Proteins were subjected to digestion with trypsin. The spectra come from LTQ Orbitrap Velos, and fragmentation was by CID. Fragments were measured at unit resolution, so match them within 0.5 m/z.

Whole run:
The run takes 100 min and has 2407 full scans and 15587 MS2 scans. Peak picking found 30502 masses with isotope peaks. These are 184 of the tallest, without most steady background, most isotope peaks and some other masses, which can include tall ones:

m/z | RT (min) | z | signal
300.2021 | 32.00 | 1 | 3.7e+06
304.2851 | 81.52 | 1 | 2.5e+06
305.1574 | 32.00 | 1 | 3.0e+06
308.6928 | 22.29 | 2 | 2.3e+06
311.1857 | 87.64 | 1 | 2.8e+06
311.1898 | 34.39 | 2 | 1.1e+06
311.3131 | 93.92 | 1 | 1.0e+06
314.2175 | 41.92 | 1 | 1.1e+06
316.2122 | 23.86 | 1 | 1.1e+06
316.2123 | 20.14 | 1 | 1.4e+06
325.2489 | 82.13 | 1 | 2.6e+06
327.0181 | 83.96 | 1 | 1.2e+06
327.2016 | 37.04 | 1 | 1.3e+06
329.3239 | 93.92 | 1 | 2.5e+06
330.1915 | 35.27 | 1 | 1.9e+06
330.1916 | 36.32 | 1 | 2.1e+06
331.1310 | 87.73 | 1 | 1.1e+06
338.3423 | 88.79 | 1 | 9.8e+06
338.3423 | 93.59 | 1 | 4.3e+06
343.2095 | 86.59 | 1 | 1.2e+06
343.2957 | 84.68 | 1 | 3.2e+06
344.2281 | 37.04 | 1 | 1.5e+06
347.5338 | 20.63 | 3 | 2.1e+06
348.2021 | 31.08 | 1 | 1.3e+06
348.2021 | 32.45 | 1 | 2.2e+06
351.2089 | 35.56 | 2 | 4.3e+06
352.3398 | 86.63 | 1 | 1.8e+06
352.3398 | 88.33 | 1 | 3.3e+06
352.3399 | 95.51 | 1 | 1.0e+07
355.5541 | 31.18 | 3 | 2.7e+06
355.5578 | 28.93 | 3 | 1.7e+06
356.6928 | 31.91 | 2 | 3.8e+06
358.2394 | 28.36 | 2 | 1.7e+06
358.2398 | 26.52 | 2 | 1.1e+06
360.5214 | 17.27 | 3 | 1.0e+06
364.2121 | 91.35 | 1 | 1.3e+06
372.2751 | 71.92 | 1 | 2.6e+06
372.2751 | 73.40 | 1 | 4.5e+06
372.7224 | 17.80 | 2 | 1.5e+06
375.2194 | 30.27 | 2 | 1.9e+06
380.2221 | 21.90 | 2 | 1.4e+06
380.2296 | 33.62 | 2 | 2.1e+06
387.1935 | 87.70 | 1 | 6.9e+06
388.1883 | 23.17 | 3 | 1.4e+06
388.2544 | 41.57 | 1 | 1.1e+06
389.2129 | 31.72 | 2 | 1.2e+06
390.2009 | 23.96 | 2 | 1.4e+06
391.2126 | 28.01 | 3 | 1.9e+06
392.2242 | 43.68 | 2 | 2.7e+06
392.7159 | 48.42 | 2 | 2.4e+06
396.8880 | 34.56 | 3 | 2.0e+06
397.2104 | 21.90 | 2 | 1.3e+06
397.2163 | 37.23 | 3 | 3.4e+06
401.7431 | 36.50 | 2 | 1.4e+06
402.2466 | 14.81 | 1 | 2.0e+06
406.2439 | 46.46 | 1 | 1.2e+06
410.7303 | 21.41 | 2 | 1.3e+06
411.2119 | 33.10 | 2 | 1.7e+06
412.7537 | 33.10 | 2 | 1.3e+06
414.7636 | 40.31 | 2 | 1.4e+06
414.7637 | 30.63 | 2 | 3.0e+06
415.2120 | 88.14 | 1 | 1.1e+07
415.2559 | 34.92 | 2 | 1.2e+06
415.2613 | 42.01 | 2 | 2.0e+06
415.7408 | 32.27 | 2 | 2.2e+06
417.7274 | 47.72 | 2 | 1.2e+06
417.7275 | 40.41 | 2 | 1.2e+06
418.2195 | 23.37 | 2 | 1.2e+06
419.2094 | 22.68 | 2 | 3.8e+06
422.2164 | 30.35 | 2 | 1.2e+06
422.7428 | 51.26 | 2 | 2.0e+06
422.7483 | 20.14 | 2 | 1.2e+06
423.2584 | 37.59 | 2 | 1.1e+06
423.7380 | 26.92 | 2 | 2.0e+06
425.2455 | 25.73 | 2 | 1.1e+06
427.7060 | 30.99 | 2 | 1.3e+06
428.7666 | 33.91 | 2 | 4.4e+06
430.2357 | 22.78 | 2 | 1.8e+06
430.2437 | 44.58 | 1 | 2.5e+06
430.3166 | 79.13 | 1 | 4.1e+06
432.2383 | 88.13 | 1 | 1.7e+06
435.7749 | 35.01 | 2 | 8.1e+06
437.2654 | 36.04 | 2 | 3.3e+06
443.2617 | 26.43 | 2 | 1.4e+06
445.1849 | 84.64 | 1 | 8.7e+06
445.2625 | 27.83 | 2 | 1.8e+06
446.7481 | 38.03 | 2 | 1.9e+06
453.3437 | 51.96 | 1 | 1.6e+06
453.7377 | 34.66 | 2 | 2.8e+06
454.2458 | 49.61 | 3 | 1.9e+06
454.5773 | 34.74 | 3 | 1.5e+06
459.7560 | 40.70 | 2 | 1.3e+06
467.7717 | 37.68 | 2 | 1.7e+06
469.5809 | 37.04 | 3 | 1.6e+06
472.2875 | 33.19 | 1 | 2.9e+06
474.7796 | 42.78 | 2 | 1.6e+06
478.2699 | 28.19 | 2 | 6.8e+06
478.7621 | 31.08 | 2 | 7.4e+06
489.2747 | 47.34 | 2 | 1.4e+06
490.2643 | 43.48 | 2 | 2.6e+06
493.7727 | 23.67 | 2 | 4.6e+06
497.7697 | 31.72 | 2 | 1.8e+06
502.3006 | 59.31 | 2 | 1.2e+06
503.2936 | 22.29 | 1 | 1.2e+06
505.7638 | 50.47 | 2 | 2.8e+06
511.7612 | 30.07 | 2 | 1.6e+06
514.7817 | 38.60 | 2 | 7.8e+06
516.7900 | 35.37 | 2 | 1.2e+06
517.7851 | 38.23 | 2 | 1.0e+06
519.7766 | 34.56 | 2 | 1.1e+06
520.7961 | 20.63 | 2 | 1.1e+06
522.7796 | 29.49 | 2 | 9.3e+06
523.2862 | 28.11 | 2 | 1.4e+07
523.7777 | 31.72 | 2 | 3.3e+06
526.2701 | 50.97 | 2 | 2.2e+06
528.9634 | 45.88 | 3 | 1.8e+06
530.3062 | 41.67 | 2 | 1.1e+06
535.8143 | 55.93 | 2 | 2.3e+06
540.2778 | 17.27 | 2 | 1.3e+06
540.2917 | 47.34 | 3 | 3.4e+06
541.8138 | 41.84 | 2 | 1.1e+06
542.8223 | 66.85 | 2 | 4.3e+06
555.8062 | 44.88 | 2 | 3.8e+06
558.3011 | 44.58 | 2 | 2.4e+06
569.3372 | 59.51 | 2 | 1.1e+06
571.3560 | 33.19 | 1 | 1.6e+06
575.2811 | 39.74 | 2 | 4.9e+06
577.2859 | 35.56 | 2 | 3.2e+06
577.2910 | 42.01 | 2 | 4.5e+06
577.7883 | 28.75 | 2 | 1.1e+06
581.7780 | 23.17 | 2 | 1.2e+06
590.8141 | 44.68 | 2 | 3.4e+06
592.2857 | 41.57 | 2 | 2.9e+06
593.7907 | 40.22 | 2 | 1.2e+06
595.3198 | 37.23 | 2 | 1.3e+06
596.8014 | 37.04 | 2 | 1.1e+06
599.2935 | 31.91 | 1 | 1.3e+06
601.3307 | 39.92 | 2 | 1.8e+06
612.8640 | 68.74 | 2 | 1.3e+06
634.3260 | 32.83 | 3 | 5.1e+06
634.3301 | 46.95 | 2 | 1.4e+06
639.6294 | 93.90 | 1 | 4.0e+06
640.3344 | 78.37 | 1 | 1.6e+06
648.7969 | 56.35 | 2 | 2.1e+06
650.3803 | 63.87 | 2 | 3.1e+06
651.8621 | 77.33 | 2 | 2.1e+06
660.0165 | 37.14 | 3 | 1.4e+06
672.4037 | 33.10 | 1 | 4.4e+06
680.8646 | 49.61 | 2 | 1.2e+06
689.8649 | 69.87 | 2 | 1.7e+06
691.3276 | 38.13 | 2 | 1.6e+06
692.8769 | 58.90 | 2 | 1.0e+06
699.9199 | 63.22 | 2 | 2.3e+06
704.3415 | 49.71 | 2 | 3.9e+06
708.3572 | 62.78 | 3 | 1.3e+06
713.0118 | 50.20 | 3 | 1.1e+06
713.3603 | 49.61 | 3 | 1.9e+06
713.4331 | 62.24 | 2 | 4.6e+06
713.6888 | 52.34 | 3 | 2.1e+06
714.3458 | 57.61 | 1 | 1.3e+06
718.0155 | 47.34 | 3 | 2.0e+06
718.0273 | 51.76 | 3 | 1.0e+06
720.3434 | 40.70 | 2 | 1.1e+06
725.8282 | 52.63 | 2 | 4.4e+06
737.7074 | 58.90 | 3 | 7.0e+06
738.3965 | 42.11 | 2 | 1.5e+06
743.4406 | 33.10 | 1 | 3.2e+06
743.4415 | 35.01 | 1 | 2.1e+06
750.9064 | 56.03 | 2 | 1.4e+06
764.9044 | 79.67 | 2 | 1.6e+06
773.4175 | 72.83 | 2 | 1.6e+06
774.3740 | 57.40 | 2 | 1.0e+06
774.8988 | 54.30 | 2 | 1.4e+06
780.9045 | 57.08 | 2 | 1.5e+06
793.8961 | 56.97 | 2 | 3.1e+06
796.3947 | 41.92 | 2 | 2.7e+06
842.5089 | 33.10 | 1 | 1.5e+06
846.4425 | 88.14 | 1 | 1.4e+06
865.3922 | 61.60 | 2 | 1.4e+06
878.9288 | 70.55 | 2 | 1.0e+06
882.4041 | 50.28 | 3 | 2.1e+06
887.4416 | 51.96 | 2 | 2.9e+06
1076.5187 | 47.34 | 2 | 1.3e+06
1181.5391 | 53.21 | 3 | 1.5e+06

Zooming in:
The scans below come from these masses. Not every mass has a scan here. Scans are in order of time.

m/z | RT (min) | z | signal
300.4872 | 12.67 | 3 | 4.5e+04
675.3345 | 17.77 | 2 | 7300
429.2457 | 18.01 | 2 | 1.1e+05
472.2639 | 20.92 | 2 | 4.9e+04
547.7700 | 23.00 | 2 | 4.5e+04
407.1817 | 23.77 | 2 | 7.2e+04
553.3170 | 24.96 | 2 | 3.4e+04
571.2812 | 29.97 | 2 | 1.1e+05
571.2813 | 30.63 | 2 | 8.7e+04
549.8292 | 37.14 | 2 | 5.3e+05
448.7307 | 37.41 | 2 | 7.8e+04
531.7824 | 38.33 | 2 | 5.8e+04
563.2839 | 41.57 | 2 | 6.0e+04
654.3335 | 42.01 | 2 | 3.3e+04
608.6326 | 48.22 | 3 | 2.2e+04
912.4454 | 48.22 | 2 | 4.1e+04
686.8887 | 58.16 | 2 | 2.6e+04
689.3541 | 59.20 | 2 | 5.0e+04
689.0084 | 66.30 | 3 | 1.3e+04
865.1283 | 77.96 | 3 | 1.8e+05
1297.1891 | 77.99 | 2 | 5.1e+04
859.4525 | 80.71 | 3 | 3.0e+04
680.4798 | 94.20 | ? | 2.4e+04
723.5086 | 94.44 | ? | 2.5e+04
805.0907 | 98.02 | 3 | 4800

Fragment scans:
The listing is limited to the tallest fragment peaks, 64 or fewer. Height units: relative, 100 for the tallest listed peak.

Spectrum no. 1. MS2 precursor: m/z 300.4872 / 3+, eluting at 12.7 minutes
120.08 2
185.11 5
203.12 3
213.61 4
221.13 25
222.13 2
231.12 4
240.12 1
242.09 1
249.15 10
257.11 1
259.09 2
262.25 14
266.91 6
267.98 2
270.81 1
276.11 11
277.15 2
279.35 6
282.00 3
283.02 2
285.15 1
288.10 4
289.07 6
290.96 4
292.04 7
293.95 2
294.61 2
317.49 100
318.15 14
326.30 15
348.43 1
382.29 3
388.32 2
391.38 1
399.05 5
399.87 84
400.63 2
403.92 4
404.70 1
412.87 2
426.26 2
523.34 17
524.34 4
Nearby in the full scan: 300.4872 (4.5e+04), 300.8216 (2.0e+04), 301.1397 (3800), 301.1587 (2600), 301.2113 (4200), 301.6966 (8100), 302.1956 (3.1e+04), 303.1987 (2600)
Match: TFQPHNR 0.99
Peak labels: [(289.07, "y2"), (426.26, "y3"), (523.34, "y4"), (262.25, "y4++"), (326.30, "y5++"), (399.87, "y6++"), (249.15, "b2"), (231.12, "b2-H2O"), (221.13, "a2"), (120.08, "imm F"), (524.34, "y4 isotope")]

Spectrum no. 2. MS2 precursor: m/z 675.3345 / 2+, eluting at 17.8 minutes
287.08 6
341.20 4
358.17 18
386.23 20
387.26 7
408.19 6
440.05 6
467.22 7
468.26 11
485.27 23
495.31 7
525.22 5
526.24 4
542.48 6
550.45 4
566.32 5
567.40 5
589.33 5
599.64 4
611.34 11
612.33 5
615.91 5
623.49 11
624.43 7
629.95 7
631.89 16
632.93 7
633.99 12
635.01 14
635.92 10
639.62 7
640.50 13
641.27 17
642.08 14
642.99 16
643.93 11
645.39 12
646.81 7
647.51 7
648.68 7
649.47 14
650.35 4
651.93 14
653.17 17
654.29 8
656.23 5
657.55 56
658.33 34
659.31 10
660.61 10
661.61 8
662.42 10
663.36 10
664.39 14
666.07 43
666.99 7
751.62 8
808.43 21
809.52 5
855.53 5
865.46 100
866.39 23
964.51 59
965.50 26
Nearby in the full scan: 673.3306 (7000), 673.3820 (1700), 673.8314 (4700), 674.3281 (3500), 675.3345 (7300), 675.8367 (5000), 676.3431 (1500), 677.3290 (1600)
Match: ATNVVGGANASSSSK 0.99
Peak labels: [(408.19, "y4"), (495.31, "y5"), (566.32, "y6"), (808.43, "y9"), (865.46, "y10"), (964.51, "y11"), (589.33, "y13++"), (287.08, "b3"), (386.23, "b4"), (485.27, "b5"), (855.53, "b10"), (467.22, "b5-H2O"), (468.26, "b5-NH3"), (525.22, "b6-NH3"), (358.17, "a4"), (666.07, "prec-H2O++"), (387.26, "b4 isotope"), (809.52, "y9 isotope"), (866.39, "y10 isotope"), (965.50, "y11 isotope")]

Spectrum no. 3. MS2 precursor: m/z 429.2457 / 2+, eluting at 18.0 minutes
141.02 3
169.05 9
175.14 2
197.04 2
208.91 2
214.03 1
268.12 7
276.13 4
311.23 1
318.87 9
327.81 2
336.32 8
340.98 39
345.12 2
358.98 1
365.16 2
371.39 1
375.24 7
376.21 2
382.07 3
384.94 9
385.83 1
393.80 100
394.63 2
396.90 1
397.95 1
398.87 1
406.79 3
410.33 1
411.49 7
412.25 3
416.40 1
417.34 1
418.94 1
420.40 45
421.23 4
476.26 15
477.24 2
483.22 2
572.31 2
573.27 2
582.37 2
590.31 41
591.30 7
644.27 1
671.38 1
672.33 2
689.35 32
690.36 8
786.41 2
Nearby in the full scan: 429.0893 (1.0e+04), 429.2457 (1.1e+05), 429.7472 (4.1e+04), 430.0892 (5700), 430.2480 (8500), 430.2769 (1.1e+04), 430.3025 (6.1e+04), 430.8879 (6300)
Match: APVNTVTR 0.99
Peak labels: [(276.13, "y2"), (375.24, "y3"), (476.26, "y4"), (590.31, "y5"), (689.35, "y6"), (345.12, "y6++"), (786.41, "y7"), (393.80, "y7++"), (169.05, "b2"), (268.12, "b3"), (382.07, "b4"), (572.31, "y5-H2O"), (336.32, "y6-H2O++"), (384.94, "y7-H2O++"), (141.02, "a2"), (420.40, "prec-H2O++"), (376.21, "y3 isotope"), (477.24, "y4 isotope"), (591.30, "y5 isotope"), (690.36, "y6 isotope")]

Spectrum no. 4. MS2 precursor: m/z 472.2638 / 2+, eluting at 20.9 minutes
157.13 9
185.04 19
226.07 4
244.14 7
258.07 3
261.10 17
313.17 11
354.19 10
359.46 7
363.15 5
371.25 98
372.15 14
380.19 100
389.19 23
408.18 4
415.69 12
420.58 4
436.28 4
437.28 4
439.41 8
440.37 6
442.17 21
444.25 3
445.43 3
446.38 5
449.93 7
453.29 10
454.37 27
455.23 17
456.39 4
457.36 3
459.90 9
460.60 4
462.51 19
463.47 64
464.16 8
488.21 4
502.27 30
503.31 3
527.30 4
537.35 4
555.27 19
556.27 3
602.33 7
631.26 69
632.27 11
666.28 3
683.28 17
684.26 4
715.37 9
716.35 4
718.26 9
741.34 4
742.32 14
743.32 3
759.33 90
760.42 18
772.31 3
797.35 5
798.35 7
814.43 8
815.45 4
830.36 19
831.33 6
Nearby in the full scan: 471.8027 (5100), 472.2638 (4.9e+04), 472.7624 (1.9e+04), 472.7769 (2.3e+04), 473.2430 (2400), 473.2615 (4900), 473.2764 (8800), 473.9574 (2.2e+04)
Match: LAQENQIK 0.95
Peak labels: [(502.27, "y4"), (631.26, "y5"), (759.33, "y6"), (380.19, "y6++"), (830.36, "y7"), (415.69, "y7++"), (185.04, "b2"), (313.17, "b3"), (442.17, "b4"), (684.26, "b6"), (797.35, "b7"), (741.34, "y6-H2O"), (742.32, "y6-NH3"), (666.28, "b6-H2O"), (157.13, "a2"), (371.25, "y6-H2O++ or y3-NH3"), (463.47, "prec-H2O++"), (503.31, "y4 isotope"), (632.27, "y5 isotope"), (743.32, "y6-NH3 isotope"), (760.42, "y6 isotope"), (831.33, "y7 isotope")]

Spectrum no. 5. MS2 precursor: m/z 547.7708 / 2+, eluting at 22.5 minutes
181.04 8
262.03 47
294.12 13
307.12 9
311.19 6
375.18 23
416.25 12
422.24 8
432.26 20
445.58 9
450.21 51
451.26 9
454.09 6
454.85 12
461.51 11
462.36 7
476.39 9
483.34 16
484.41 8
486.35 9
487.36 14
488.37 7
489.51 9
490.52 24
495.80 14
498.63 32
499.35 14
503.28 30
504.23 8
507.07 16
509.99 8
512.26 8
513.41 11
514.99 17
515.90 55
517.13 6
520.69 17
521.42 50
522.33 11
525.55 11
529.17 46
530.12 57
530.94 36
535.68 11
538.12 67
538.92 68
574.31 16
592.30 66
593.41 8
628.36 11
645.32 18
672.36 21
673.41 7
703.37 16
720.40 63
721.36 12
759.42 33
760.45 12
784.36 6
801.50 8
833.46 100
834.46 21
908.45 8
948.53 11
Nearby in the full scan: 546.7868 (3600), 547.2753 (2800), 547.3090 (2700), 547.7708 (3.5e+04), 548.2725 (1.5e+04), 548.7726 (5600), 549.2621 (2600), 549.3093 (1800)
Match: NM[Oxidation]LQAAGVM[Oxidation]K 0.99
Peak labels: [(294.12, "y2"), (450.21, "y4"), (521.42, "y5"), (592.30, "y6"), (720.40, "y7"), (833.46, "y8"), (262.03, "b2"), (375.18, "b3"), (503.28, "b4"), (574.31, "b5"), (645.32, "b6"), (801.50, "b8"), (948.53, "b9"), (432.26, "y4-H2O"), (703.37, "y7-NH3"), (628.36, "b6-NH3"), (784.36, "b8-NH3"), (538.92, "prec-H2O++"), (451.26, "y4 isotope"), (522.33, "y5 isotope"), (593.41, "y6 isotope"), (721.36, "y7 isotope"), (834.46, "y8 isotope")]

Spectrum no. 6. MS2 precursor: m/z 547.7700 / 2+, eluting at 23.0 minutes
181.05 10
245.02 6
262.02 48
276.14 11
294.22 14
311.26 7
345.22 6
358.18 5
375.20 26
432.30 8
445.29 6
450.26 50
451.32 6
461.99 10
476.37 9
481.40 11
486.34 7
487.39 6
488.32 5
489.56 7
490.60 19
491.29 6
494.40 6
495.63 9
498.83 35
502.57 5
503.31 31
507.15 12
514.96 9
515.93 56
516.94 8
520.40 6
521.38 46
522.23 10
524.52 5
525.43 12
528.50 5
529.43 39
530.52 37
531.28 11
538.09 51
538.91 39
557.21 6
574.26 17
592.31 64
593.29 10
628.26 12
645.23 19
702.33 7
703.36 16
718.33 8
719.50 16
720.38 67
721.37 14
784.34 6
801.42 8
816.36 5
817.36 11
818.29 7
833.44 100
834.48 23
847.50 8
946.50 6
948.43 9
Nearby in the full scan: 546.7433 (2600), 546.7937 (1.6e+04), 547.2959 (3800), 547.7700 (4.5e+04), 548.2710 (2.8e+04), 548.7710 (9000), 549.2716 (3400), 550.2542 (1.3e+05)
Same precursor as scan 5 and at about the same time. Recurring here: scan 5's b8, b9, y2, y4, y5, y6, y7 and y8.
Match: NM[Oxidation]LQAAGVM[Oxidation]K 0.99
Peak labels: [(294.22, "y2"), (450.26, "y4"), (521.38, "y5"), (592.31, "y6"), (720.38, "y7"), (833.44, "y8"), (262.02, "b2"), (375.20, "b3"), (503.31, "b4"), (574.26, "b5"), (645.23, "b6"), (702.33, "b7"), (801.42, "b8"), (948.43, "b9"), (276.14, "y2-H2O"), (432.30, "y4-H2O"), (703.36, "y7-NH3"), (816.36, "y8-NH3"), (245.02, "b2-NH3"), (358.18, "b3-NH3"), (486.34, "b4-NH3"), (557.21, "b5-NH3"), (628.26, "b6-NH3"), (784.34, "b8-NH3"), (451.32, "y4 isotope"), (522.23, "y5 isotope"), (593.29, "y6 isotope"), (721.37, "y7 isotope"), (834.48, "y8 isotope")]

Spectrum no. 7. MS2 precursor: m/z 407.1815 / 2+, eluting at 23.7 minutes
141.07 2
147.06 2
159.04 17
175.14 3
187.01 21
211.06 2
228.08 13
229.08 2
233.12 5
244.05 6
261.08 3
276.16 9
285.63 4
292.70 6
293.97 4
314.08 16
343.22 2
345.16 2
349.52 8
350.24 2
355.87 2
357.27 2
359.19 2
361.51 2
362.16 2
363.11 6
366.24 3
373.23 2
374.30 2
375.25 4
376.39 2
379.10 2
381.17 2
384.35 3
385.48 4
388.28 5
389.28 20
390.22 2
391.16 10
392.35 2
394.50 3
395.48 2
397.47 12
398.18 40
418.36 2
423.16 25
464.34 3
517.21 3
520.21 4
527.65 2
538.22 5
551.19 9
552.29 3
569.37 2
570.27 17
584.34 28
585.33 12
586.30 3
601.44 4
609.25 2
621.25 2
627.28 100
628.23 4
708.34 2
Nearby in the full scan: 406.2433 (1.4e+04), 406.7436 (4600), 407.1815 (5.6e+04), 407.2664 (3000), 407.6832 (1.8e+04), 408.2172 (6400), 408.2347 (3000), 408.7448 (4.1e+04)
Match: DAGFM[Oxidation]TR 0.99
Peak labels: [(175.14, "y1"), (276.16, "y2"), (423.16, "y3"), (570.27, "y4"), (285.63, "y4++"), (627.28, "y5"), (314.08, "y5++"), (349.52, "y6++"), (187.01, "b2"), (244.05, "b3"), (391.16, "b4"), (538.22, "b5"), (373.23, "b4-H2O"), (520.21, "b5-H2O"), (159.04, "a2"), (363.11, "a4"), (398.18, "prec-H2O++"), (392.35, "b4 isotope"), (628.23, "y5 isotope")]

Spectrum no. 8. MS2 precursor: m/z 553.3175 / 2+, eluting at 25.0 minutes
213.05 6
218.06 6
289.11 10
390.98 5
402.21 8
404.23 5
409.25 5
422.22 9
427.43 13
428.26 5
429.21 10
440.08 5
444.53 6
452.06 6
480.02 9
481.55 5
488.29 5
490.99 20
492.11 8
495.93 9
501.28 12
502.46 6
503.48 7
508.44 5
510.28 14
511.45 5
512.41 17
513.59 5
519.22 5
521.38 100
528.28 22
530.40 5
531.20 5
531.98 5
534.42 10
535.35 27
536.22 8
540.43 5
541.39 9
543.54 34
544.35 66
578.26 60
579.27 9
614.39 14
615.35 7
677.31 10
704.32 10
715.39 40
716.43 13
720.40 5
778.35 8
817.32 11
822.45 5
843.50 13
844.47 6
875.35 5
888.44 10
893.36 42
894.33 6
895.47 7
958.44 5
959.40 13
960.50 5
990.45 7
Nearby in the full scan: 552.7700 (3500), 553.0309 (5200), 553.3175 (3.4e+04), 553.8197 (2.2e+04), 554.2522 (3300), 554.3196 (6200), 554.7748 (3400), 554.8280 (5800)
Match: M[Oxidation]DKTIVIAAK 0.99
Peak labels: [(218.06, "y2"), (289.11, "y3"), (402.21, "y4"), (501.28, "y5"), (614.39, "y6"), (715.39, "y7"), (843.50, "y8"), (422.22, "y8++"), (958.44, "y9"), (390.98, "b3"), (492.11, "b4"), (704.32, "b6"), (817.32, "b7"), (888.44, "b8"), (959.40, "b9"), (544.35, "prec-H2O++"), (615.35, "y6 isotope"), (716.43, "y7 isotope"), (844.47, "y8 isotope"), (960.50, "b9 isotope")]

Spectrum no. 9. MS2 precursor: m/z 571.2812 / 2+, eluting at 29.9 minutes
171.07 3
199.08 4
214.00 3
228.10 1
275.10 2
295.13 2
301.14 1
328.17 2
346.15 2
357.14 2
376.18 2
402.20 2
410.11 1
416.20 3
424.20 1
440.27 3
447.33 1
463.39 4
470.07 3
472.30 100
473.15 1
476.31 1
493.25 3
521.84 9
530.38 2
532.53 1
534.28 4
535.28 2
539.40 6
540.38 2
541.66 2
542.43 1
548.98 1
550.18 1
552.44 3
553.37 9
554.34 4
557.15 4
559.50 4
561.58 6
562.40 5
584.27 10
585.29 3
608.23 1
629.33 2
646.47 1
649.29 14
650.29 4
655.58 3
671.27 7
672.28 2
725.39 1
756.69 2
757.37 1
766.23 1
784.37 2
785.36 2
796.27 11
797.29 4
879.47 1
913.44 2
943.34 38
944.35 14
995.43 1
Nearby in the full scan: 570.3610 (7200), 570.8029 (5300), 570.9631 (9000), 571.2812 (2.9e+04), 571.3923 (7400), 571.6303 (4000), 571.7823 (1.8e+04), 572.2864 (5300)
Match: VVFM[Oxidation]DSATGAK 0.99
Peak labels: [(376.18, "y4"), (534.28, "y6"), (649.29, "y7"), (796.27, "y8"), (943.34, "y9"), (472.30, "y9++"), (521.84, "y10++"), (199.08, "b2"), (346.15, "b3"), (493.25, "b4"), (171.07, "a2"), (535.28, "y6 isotope"), (650.29, "y7 isotope"), (797.29, "y8 isotope"), (944.35, "y9 isotope")]

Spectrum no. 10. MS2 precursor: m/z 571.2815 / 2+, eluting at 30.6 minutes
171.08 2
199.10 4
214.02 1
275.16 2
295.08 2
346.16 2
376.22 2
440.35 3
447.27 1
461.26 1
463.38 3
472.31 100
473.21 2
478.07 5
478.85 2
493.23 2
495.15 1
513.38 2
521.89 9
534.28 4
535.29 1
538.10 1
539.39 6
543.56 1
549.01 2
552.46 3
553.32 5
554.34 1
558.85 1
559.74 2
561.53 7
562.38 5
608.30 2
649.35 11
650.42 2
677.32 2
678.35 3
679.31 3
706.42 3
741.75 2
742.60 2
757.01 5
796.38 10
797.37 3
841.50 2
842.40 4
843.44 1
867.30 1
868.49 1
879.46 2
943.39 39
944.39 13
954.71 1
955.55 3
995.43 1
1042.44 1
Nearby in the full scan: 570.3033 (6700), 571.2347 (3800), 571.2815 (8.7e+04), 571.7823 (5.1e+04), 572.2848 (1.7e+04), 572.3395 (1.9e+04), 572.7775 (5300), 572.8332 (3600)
Same precursor as scan 9. The peaks in common include that scan's b4, y4, y6, y7, y8, y9, y9++ and y10++.
Match: VVFM[Oxidation]DSATGAK 0.99
Peak labels: [(376.22, "y4"), (534.28, "y6"), (649.35, "y7"), (796.38, "y8"), (943.39, "y9"), (472.31, "y9++"), (521.89, "y10++"), (199.10, "b2"), (493.23, "b4"), (171.08, "a2"), (535.29, "y6 isotope"), (650.42, "y7 isotope"), (797.37, "y8 isotope"), (944.39, "y9 isotope")]

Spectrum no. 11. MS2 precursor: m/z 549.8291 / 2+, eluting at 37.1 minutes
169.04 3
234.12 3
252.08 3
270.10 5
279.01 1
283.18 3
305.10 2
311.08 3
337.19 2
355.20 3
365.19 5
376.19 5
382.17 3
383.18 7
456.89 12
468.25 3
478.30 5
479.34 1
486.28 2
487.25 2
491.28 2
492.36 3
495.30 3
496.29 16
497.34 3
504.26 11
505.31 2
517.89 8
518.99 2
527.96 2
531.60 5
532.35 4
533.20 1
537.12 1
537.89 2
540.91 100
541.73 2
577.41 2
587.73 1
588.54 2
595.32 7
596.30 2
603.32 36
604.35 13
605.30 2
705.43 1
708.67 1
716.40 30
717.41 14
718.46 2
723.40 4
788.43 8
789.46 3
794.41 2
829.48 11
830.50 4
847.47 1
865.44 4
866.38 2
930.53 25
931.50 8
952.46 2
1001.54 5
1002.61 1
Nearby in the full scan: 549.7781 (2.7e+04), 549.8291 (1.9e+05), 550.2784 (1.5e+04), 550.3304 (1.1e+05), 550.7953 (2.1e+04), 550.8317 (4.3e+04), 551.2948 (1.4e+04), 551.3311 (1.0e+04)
Match: PATILVQAASK 0.65; else PATLLVQAASK 0.30
Peak labels (best match): [(234.12, "y2"), (305.10, "y3"), (376.19, "y4"), (504.26, "y5"), (603.32, "y6"), (716.40, "y7"), (829.48, "y8"), (930.53, "y9"), (1001.54, "y10"), (169.04, "b2"), (270.10, "b3"), (383.18, "b4"), (496.29, "b5"), (595.32, "b6"), (723.40, "b7"), (794.41, "b8"), (865.44, "b9"), (487.25, "y5-NH3"), (456.89, "y9-H2O++"), (252.08, "b3-H2O"), (365.19, "b4-H2O"), (478.30, "b5-H2O"), (355.20, "a4"), (468.25, "a5"), (540.91, "prec-H2O++"), (479.34, "b5-H2O isotope"), (497.34, "b5 isotope"), (505.31, "y5 isotope"), (596.30, "b6 isotope"), (604.35, "y6 isotope"), (717.41, "y7 isotope"), (830.50, "y8 isotope"), (866.38, "b9 isotope"), (931.50, "y9 isotope"), (1002.61, "y10 isotope")]

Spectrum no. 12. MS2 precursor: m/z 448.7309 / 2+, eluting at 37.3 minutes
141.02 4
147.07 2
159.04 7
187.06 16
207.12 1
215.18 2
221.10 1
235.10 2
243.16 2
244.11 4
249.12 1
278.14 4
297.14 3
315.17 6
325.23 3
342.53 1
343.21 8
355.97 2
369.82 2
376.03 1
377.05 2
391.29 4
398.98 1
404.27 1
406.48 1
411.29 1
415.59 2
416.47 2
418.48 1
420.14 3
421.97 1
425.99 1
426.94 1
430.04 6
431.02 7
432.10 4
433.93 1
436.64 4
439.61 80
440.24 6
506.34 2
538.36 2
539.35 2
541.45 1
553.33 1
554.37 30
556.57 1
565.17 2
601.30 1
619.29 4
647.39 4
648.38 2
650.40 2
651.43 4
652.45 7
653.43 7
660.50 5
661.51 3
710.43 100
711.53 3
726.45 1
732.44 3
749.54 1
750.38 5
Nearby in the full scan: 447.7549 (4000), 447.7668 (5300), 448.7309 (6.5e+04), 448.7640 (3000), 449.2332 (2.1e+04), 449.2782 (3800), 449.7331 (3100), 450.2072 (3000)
Match: GEGVYLMK 0.99
Peak labels: [(278.14, "y2"), (391.29, "y3"), (554.37, "y4"), (710.43, "y6"), (187.06, "b2"), (244.11, "b3"), (343.21, "b4"), (619.29, "b6"), (750.38, "b7"), (325.23, "b4-H2O"), (732.44, "b7-H2O"), (159.04, "a2"), (315.17, "a4"), (439.61, "prec-H2O++"), (711.53, "y6 isotope")]

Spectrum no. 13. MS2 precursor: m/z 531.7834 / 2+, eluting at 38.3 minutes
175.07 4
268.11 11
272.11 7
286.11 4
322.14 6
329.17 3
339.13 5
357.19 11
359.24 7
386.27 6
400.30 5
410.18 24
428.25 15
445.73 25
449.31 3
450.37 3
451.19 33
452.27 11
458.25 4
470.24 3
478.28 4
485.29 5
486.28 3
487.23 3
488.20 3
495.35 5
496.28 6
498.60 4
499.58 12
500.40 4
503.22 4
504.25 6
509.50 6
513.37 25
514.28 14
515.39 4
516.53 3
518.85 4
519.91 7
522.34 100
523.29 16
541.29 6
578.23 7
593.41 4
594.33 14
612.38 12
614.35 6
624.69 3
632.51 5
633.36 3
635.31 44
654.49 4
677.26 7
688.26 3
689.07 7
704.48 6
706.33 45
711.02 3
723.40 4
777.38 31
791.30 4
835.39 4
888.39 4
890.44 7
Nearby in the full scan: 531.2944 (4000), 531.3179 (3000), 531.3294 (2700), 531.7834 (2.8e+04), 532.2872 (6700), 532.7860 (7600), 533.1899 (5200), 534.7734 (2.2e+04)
Match: ATIAALAEM[Oxidation]R 0.99
Peak labels: [(175.07, "y1"), (322.14, "y2"), (451.19, "y3"), (522.34, "y4"), (635.31, "y5"), (706.33, "y6"), (777.38, "y7"), (890.44, "y8"), (445.73, "y8++"), (286.11, "b3"), (357.19, "b4"), (428.25, "b5"), (541.29, "b6"), (612.38, "b7"), (888.39, "b9"), (504.25, "y4-H2O"), (688.26, "y6-H2O"), (268.11, "b3-H2O"), (339.13, "b4-H2O"), (410.18, "b5-H2O"), (594.33, "b7-H2O"), (723.40, "b8-H2O"), (329.17, "a4"), (400.30, "a5"), (513.37, "a6"), (452.27, "y3 isotope")]

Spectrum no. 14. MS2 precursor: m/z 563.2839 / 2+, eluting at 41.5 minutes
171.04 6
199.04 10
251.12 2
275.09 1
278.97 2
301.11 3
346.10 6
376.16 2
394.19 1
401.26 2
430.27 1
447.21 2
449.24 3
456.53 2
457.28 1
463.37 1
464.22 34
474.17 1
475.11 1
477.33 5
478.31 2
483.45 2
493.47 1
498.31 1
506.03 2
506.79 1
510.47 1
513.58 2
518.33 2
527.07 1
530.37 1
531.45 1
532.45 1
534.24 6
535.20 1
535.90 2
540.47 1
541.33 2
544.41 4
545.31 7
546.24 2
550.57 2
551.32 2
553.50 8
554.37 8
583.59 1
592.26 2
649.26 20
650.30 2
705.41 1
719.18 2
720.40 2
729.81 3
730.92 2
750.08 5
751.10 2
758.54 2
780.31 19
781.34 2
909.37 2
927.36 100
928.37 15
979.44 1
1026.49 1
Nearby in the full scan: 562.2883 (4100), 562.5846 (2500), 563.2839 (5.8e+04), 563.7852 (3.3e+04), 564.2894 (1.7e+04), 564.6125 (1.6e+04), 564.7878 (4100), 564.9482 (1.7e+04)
Relative to scan 9, this peptide measures about 15.99 Da lighter. Recurring here: that scan's b2, b3, y4, y6 and y7. Moved by the same mass, divided by the ion's charge: that scan's b4 to 477.33, y8 to 780.31, y9 to 927.36, y9++ to 464.22.
Match: VVFMDSATGAK 0.99
Peak labels: [(376.16, "y4"), (534.24, "y6"), (649.26, "y7"), (780.31, "y8"), (927.36, "y9"), (464.22, "y9++"), (199.04, "b2"), (346.10, "b3"), (477.33, "b4"), (592.26, "b5"), (171.04, "a2"), (449.24, "a4"), (478.31, "b4 isotope"), (535.20, "y6 isotope"), (650.30, "y7 isotope"), (781.34, "y8 isotope"), (928.37, "y9 isotope")]

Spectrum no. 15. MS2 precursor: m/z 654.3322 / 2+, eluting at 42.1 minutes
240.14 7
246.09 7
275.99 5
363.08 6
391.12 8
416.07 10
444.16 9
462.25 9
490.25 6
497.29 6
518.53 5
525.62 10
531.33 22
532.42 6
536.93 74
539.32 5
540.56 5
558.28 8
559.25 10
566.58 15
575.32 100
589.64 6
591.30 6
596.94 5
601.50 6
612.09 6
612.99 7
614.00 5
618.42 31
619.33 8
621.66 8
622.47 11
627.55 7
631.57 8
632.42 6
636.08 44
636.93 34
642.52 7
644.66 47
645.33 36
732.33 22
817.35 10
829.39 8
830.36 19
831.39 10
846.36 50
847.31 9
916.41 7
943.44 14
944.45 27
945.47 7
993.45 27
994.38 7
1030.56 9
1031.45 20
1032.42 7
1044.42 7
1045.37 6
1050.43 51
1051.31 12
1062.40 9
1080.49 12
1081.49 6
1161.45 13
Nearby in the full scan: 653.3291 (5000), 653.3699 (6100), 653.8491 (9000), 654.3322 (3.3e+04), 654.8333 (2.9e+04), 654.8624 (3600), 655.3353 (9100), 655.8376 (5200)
Match: ASVGFNNSN[Deamidated]GIVK 0.98
Peak labels: [(246.09, "y2"), (531.33, "y5"), (618.42, "y6"), (732.33, "y7"), (846.36, "y8"), (993.45, "y9"), (497.29, "y9++"), (1050.43, "y10"), (525.62, "y10++"), (575.32, "y11++"), (462.25, "b5"), (1062.40, "b11"), (1161.45, "b12"), (829.39, "y8-NH3"), (240.14, "b3-H2O"), (444.16, "b5-H2O"), (558.28, "b6-H2O"), (559.25, "b6-NH3"), (1044.42, "b11-H2O"), (645.33, "prec-H2O++"), (532.42, "y5 isotope"), (619.33, "y6 isotope"), (847.31, "y8 isotope"), (994.38, "y9 isotope"), (1051.31, "y10 isotope")]

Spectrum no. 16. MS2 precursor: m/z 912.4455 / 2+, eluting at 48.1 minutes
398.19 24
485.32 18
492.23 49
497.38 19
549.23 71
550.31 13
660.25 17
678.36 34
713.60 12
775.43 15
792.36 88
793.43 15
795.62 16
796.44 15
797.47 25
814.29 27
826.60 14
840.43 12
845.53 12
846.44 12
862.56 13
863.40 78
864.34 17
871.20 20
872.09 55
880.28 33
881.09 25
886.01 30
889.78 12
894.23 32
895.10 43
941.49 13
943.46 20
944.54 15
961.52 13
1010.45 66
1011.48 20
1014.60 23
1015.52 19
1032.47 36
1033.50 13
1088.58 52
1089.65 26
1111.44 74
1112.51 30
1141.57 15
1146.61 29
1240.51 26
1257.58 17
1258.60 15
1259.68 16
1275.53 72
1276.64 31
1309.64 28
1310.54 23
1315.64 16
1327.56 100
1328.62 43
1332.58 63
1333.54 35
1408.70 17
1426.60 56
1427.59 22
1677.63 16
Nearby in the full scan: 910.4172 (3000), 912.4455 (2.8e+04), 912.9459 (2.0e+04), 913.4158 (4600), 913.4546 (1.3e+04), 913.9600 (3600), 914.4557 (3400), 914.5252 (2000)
Match: ANLVVSETFANEGPTM[Oxidation]K 0.99
Peak labels: [(492.23, "y4"), (549.23, "y5"), (678.36, "y6"), (792.36, "y7"), (863.40, "y8"), (1010.45, "y9"), (1111.44, "y10"), (1240.51, "y11"), (1327.56, "y12"), (1426.60, "y13"), (398.19, "b4"), (497.38, "b5"), (814.29, "b8"), (961.52, "b9"), (1032.47, "b10"), (1146.61, "b11"), (1275.53, "b12"), (1332.58, "b13"), (1677.63, "b16"), (660.25, "y6-H2O"), (1309.64, "y12-H2O"), (1408.70, "y13-H2O"), (797.47, "b8-NH3"), (943.46, "b9-H2O"), (1014.60, "b10-H2O"), (1257.58, "b12-H2O"), (1315.64, "b13-NH3"), (550.31, "y5 isotope"), (793.43, "y7 isotope"), (864.34, "y8 isotope"), (944.54, "b9-H2O isotope"), (1011.48, "y9 isotope"), (1033.50, "b10 isotope"), (1112.51, "y10 isotope"), (1276.64, "b12 isotope"), (1328.62, "y12 isotope"), (1333.54, "b13 isotope"), (1427.59, "y13 isotope")]

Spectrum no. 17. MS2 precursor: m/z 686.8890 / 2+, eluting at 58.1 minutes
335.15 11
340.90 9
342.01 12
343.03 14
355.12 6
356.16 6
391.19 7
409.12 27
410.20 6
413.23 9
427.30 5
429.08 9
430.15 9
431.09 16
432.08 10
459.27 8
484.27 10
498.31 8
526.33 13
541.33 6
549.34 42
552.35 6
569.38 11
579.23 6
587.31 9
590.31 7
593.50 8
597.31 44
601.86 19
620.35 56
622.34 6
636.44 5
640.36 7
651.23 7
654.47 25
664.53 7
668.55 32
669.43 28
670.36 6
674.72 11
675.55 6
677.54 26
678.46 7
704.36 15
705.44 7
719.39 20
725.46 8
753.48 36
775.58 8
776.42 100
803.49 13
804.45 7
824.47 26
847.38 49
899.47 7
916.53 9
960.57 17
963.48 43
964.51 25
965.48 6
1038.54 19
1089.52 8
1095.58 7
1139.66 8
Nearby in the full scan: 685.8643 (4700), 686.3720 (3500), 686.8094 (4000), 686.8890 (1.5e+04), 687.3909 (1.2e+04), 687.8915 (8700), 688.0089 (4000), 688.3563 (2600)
Match: AVIELAGVADVTSK 0.99
Peak labels: [(335.15, "y3"), (549.34, "y5"), (620.35, "y6"), (719.39, "y7"), (776.42, "y8"), (847.38, "y9"), (960.57, "y10"), (1089.52, "y11"), (601.86, "y12++"), (413.23, "b4"), (526.33, "b5"), (597.31, "b6"), (654.47, "b7"), (753.48, "b8"), (824.47, "b9"), (1038.54, "b11"), (1139.66, "b12"), (579.23, "b6-H2O"), (636.44, "b7-H2O"), (498.31, "a5"), (569.38, "a6"), (725.46, "a8")]

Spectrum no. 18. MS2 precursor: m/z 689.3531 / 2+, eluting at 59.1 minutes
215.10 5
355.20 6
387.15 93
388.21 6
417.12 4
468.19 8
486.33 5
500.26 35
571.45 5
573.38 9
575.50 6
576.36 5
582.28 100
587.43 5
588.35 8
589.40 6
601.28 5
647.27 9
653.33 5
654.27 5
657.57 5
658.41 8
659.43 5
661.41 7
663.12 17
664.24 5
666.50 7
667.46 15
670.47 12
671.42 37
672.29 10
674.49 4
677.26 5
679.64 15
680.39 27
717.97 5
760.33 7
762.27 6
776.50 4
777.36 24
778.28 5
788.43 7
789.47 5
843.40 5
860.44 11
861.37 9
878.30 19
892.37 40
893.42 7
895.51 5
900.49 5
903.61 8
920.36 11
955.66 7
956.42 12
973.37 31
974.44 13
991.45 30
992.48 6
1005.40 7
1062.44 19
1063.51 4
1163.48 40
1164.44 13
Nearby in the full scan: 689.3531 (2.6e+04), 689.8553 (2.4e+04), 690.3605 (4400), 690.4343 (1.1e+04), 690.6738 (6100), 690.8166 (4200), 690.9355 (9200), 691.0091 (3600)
Match: TITGLDNYLPDR 0.99
Peak labels: [(387.15, "y3"), (500.26, "y4"), (663.12, "y5"), (777.36, "y6"), (892.37, "y7"), (1005.40, "y8"), (1062.44, "y9"), (1163.48, "y10"), (582.28, "y10++"), (215.10, "b2"), (486.33, "b5"), (601.28, "b6"), (878.30, "b8"), (991.45, "b9"), (760.33, "y6-NH3"), (355.20, "b4-H2O"), (468.19, "b5-H2O"), (860.44, "b8-H2O"), (973.37, "b9-H2O"), (680.39, "prec-H2O++"), (388.21, "y3 isotope"), (664.24, "y5 isotope"), (778.28, "y6 isotope"), (893.42, "y7 isotope"), (992.48, "b9 isotope"), (1063.51, "y9 isotope"), (1164.44, "y10 isotope")]

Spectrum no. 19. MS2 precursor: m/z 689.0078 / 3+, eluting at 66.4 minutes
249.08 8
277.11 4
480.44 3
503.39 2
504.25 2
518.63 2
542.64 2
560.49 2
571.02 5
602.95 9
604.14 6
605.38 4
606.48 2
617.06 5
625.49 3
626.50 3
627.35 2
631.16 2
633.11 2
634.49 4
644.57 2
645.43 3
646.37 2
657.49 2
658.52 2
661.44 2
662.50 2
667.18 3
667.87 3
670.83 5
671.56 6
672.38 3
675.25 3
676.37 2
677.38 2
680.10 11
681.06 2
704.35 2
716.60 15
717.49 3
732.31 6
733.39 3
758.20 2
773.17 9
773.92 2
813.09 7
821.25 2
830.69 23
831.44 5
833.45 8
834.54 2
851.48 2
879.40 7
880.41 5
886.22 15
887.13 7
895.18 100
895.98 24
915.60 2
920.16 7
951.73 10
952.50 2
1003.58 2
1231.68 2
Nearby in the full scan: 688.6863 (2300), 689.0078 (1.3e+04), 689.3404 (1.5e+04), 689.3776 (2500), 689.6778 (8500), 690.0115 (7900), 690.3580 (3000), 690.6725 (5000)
Match: YLEDLYQHGIEVTDIEK 0.99
Peak labels: [(704.35, "y6"), (833.45, "y7"), (1003.58, "y9"), (571.02, "y10++"), (716.60, "y12++"), (773.17, "y13++"), (830.69, "y14++"), (895.18, "y15++"), (951.73, "y16++"), (277.11, "b2"), (634.49, "b5"), (560.49, "b9++"), (617.06, "b10++"), (249.08, "a2"), (886.22, "y15-H2O++ or b15-H2O++"), (834.54, "y7 isotope")]

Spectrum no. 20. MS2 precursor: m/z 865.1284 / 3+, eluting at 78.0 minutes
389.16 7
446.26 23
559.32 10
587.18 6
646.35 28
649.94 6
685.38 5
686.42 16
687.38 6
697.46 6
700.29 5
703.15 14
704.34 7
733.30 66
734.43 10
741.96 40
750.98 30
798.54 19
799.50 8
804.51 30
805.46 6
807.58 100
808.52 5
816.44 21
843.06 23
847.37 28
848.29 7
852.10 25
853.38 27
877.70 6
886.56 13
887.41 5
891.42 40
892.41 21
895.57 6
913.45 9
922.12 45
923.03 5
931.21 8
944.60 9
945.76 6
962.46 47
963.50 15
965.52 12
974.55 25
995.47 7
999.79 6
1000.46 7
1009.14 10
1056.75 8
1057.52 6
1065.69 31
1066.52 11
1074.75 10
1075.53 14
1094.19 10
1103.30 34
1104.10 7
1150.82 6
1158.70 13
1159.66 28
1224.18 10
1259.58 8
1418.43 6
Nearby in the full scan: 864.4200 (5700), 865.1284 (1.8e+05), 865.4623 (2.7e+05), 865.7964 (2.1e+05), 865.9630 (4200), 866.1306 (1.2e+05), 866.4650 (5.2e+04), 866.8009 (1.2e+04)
Match: QIYAQVINDLTGTTLASASSLGLEK 0.99
Peak labels: [(389.16, "y3"), (446.26, "y4"), (559.32, "y5"), (646.35, "y6"), (733.30, "y7"), (804.51, "y8"), (891.42, "y9"), (962.46, "y10"), (1075.53, "y11"), (995.47, "y20++"), (816.44, "b7"), (1158.70, "b10"), (1259.58, "b11"), (852.10, "b16++"), (895.57, "b17++"), (931.21, "b18++"), (974.55, "b19++"), (1074.75, "b21++"), (1103.30, "b22++"), (1159.66, "b23++"), (587.18, "b5-NH3"), (685.38, "b6-H2O"), (913.45, "b8-NH3"), (649.94, "b12-H2O++"), (700.29, "b13-H2O++"), (750.98, "b14-H2O++"), (807.58, "b15-H2O++"), (843.06, "b16-H2O++"), (886.56, "b17-H2O++"), (922.12, "b18-H2O++"), (965.52, "b19-H2O++"), (1009.14, "b20-H2O++"), (1065.69, "b21-H2O++"), (1094.19, "b22-H2O++"), (1224.18, "b24++ or y24-H2O++"), (734.43, "y7 isotope"), (805.46, "y8 isotope"), (892.41, "y9 isotope"), (963.50, "y10 isotope")]

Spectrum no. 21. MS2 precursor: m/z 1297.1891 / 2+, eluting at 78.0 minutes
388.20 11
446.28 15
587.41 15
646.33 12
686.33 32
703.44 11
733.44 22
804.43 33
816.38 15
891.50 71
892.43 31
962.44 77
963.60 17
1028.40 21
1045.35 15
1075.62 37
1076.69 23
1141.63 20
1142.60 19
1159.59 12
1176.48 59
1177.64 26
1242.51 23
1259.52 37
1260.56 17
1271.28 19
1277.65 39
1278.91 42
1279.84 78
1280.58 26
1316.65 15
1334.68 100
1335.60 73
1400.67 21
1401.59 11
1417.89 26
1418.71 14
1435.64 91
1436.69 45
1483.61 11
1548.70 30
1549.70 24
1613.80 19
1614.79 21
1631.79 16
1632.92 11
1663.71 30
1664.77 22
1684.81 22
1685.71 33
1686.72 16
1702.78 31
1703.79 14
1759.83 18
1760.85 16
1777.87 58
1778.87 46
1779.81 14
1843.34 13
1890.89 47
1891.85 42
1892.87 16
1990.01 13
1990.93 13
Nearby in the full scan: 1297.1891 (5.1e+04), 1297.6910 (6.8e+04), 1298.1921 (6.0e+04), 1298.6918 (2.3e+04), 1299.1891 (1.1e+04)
Same neutral mass as scan 20, at another charge and at about the same time. Shared peaks include scan 20's b11, y4, y6, y7, y8, y9, y10 and y11.
Match: QIYAQVINDLTGTTLASASSLGLEK 0.99
Peak labels: [(446.28, "y4"), (646.33, "y6"), (733.44, "y7"), (804.43, "y8"), (891.50, "y9"), (962.44, "y10"), (1075.62, "y11"), (1176.48, "y12"), (1277.65, "y13"), (1334.68, "y14"), (1435.64, "y15"), (1548.70, "y16"), (1663.71, "y17"), (1777.87, "y18"), (1890.89, "y19"), (1990.01, "y20"), (703.44, "b6"), (816.38, "b7"), (1045.35, "b9"), (1259.52, "b11"), (1316.65, "b12"), (1631.79, "b15"), (1702.78, "b16"), (1159.59, "y12-NH3"), (1759.83, "y18-H2O"), (388.20, "b3-NH3"), (686.33, "b6-NH3"), (1028.40, "b9-NH3"), (1141.63, "b10-NH3"), (1242.51, "b11-NH3"), (1400.67, "b13-NH3"), (1613.80, "b15-H2O"), (1614.79, "b15-NH3"), (1684.81, "b16-H2O"), (892.43, "y9 isotope"), (963.60, "y10 isotope"), (1076.69, "y11 isotope"), (1177.64, "y12 isotope"), (1260.56, "b11 isotope"), (1335.60, "y14 isotope"), (1401.59, "b13-NH3 isotope"), (1436.69, "y15 isotope"), (1549.70, "y16 isotope"), (1632.92, "b15 isotope"), (1664.77, "y17 isotope"), (1703.79, "b16 isotope"), (1760.85, "y18-H2O isotope"), (1778.87, "y18 isotope"), (1891.85, "y19 isotope"), (1990.93, "y20 isotope")]

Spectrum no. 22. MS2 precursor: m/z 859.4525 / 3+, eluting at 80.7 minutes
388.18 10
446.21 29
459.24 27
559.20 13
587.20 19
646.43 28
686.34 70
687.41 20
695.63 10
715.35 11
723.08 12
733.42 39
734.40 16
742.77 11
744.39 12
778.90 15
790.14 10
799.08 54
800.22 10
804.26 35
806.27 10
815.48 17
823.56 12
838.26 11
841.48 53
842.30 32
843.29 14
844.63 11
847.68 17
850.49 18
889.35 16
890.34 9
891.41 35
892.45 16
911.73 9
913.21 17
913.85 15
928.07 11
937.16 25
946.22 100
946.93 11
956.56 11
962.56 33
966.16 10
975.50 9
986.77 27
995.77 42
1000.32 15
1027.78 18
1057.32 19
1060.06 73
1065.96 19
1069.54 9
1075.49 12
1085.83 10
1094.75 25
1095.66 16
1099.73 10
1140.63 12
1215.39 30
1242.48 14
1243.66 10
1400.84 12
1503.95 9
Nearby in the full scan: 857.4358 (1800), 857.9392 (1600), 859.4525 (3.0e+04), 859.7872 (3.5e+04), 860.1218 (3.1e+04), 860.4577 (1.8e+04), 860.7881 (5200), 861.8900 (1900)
Against scan 20, this peptide measures about 17.03 Da lighter. The peaks in common include that scan's y4, y6, y7, y8, y9, y10, y11 and y20++. Moved by the same mass, divided by the ion's charge: that scan's b11 to 1242.48, b19++ to 966.16, b21++ to 1065.96, b22++ to 1094.75.
Match: [Gln->pyro-Glu]-QIYAQVINDLTGTTLASASSLGLEK 0.99
Peak labels: [(446.21, "y4"), (646.43, "y6"), (733.42, "y7"), (804.26, "y8"), (891.41, "y9"), (962.56, "y10"), (1075.49, "y11"), (889.35, "y18++"), (946.22, "y19++"), (995.77, "y20++"), (1060.06, "y21++"), (388.18, "b3"), (459.24, "b4"), (587.20, "b5"), (686.34, "b6"), (1242.48, "b11"), (966.16, "b19++"), (1065.96, "b21++"), (1094.75, "b22++"), (715.35, "y7-H2O"), (823.56, "y17-H2O++"), (937.16, "y19-H2O++"), (799.08, "b15-H2O++"), (559.20, "y5 or a5"), (687.41, "b6 isotope"), (734.40, "y7 isotope"), (892.45, "y9 isotope"), (1243.66, "b11 isotope")]

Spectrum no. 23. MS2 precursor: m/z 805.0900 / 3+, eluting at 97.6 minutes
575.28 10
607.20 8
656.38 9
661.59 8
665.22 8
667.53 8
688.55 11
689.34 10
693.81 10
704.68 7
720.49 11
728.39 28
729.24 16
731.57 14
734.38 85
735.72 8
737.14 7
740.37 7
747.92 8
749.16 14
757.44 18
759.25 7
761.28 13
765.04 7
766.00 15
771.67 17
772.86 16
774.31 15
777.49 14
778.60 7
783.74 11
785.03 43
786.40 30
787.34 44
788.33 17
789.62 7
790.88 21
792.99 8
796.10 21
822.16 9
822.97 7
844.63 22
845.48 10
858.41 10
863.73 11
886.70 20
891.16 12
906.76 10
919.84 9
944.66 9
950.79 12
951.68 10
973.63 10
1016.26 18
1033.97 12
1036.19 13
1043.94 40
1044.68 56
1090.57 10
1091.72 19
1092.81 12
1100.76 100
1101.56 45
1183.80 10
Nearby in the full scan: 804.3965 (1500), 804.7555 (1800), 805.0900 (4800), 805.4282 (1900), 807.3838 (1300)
Match: VLLGEEEEQRQQEGVIVELSK via the M+1 peak 0.50; else VLLGEEEEQRQQ[Deamidated]EGVIVELSK 0.15; else VLLGEEEEQRQ[Deamidated]QEGVIVELSK 0.10; else VLLGEEEEQ[Deamidated]RQQEGVIVELSK 0.05
Peak labels (best match): [(575.28, "y5"), (688.55, "y6"), (787.34, "y7"), (844.63, "y8"), (973.63, "y9"), (757.44, "y13++"), (822.16, "y14++"), (886.70, "y15++"), (1043.94, "y18++"), (1100.76, "y19++"), (734.38, "y19+++"), (656.38, "b11++"), (720.49, "b12++"), (785.03, "b13++"), (788.33, "y7 isotope"), (845.48, "y8 isotope")]

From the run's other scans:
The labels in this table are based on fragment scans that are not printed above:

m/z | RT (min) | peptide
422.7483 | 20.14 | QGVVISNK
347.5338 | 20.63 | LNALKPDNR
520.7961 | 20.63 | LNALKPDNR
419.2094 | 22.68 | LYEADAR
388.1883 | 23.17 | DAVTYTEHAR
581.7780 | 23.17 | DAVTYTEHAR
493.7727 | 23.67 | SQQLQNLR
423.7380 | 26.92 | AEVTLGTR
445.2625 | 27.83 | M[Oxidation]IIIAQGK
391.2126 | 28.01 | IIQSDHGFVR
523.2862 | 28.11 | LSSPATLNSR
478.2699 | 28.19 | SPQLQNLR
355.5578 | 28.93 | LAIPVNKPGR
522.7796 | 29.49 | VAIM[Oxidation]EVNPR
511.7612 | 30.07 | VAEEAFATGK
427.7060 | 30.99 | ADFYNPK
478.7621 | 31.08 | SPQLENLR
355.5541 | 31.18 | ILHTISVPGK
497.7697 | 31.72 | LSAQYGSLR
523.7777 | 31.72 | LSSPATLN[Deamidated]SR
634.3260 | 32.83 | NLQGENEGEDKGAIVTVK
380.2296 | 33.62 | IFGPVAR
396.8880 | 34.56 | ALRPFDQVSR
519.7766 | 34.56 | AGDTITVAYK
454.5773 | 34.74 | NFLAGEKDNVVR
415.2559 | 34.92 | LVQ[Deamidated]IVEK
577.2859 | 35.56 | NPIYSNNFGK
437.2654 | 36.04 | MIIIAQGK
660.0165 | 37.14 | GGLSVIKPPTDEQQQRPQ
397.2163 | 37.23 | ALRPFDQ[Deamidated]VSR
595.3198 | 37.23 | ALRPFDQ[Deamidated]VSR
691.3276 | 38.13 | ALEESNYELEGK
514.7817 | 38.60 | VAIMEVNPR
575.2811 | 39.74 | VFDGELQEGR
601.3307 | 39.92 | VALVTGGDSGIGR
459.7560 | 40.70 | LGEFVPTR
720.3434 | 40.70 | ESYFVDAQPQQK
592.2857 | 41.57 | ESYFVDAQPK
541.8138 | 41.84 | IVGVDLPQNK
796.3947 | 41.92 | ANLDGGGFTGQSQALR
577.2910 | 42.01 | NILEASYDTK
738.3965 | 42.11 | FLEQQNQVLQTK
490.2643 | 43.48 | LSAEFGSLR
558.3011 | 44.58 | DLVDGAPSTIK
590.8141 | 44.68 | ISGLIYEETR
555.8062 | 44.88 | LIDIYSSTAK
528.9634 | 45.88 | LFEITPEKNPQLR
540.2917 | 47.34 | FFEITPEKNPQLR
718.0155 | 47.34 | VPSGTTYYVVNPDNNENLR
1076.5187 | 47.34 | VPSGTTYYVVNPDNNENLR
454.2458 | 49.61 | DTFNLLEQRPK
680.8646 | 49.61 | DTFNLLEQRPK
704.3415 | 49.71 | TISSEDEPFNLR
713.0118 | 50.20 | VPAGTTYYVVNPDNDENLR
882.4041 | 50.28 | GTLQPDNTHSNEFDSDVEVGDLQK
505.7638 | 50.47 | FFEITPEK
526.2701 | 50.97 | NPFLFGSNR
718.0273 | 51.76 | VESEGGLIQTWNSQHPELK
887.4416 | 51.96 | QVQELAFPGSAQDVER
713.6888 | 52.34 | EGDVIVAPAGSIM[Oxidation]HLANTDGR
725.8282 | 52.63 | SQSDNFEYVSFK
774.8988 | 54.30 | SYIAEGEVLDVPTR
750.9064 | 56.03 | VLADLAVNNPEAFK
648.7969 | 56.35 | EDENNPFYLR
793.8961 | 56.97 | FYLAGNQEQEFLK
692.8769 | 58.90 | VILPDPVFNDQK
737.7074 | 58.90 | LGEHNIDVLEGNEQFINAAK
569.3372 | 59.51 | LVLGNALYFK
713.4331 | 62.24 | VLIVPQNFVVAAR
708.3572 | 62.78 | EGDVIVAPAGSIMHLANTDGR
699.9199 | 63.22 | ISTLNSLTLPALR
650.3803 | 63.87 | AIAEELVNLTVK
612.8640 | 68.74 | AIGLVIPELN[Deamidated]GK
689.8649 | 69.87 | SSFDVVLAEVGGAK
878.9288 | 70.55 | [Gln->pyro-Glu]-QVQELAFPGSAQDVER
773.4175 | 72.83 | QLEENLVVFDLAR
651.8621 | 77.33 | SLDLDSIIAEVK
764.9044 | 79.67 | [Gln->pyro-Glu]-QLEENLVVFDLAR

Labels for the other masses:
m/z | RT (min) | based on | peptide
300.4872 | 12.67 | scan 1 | TFQPHNR
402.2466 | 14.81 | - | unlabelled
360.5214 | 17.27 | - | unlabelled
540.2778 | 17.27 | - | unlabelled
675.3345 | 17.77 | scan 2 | ATNVVGGANASSSSK
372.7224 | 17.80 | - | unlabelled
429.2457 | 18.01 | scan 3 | APVNTVTR
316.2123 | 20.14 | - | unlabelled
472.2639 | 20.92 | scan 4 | LAQENQIK
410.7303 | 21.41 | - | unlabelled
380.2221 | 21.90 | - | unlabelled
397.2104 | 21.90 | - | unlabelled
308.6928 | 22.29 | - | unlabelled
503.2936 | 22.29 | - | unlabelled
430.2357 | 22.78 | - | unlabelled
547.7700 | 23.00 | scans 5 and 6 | NM[Oxidation]LQAAGVM[Oxidation]K
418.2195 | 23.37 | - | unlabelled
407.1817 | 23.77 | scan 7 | DAGFM[Oxidation]TR
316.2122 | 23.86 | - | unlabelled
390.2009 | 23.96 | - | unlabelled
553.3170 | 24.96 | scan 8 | M[Oxidation]DKTIVIAAK
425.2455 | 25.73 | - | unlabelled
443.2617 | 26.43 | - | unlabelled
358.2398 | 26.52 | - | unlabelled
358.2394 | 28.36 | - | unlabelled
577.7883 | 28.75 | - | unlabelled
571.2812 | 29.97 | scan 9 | VVFM[Oxidation]DSATGAK
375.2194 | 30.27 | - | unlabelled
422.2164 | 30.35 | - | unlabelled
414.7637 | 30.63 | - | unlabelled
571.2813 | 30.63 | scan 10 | VVFM[Oxidation]DSATGAK
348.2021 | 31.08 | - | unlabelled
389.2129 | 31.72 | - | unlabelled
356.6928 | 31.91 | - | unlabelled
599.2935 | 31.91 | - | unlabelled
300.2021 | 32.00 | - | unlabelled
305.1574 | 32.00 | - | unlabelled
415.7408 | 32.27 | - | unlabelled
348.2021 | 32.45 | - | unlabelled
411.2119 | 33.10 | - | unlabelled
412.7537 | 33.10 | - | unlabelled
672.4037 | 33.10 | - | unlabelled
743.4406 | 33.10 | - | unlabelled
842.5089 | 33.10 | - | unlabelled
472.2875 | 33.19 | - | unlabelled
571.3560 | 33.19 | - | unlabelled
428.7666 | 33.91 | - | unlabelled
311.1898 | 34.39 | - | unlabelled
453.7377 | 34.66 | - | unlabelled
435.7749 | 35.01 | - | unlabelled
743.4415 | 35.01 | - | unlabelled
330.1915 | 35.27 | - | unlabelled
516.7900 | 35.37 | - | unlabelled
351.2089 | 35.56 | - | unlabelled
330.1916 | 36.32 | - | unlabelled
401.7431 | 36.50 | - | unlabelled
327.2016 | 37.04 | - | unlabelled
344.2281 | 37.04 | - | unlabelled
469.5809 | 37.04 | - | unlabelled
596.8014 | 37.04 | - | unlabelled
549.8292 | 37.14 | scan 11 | PATILVQAASK (I or L uncertain)
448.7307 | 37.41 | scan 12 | GEGVYLMK
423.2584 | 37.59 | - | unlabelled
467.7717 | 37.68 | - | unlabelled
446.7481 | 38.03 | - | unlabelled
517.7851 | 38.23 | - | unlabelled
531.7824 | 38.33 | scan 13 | ATIAALAEM[Oxidation]R
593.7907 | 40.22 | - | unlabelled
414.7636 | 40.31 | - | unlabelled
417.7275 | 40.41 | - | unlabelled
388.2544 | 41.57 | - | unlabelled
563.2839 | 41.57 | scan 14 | VVFMDSATGAK
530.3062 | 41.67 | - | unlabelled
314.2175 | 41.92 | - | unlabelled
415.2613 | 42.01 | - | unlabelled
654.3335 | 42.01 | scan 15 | ASVGFNNSN[Deamidated]GIVK
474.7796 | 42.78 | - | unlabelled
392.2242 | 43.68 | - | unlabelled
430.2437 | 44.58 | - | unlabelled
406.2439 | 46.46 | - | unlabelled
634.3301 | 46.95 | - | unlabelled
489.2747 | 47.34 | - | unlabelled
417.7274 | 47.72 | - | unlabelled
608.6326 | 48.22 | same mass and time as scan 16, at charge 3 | ANLVVSETFANEGPTM[Oxidation]K
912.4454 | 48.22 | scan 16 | ANLVVSETFANEGPTM[Oxidation]K
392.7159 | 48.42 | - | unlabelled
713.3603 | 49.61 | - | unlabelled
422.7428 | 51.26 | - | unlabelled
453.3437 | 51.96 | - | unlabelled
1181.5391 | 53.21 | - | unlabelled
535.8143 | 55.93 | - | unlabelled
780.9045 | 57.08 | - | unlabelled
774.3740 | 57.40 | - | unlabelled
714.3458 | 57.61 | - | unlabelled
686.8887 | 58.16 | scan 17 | AVIELAGVADVTSK
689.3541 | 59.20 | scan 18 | TITGLDNYLPDR
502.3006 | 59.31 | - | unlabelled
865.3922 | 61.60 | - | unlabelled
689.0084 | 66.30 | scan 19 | YLEDLYQHGIEVTDIEK
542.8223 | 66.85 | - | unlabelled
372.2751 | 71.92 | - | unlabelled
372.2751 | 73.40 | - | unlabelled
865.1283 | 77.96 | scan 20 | QIYAQVINDLTGTTLASASSLGLEK
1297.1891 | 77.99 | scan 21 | QIYAQVINDLTGTTLASASSLGLEK
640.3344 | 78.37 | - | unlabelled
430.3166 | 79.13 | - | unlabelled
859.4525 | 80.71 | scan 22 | [Gln->pyro-Glu]-QIYAQVINDLTGTTLASASSLGLEK
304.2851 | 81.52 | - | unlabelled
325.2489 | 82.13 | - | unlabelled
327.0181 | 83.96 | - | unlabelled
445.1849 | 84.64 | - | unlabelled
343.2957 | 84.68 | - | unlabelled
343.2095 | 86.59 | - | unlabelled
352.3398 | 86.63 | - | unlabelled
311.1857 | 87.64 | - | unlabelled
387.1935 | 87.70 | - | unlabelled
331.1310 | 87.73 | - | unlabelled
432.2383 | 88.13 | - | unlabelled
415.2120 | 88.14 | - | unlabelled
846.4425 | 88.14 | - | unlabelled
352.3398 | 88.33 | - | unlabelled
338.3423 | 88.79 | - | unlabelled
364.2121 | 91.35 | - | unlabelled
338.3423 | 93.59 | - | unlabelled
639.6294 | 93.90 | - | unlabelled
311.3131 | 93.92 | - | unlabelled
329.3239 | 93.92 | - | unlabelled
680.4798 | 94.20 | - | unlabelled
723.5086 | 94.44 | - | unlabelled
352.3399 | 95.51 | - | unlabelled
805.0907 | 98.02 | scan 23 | VLLGEEEEQRQQEGVIVELSK via the M+1 peak (modification uncertain)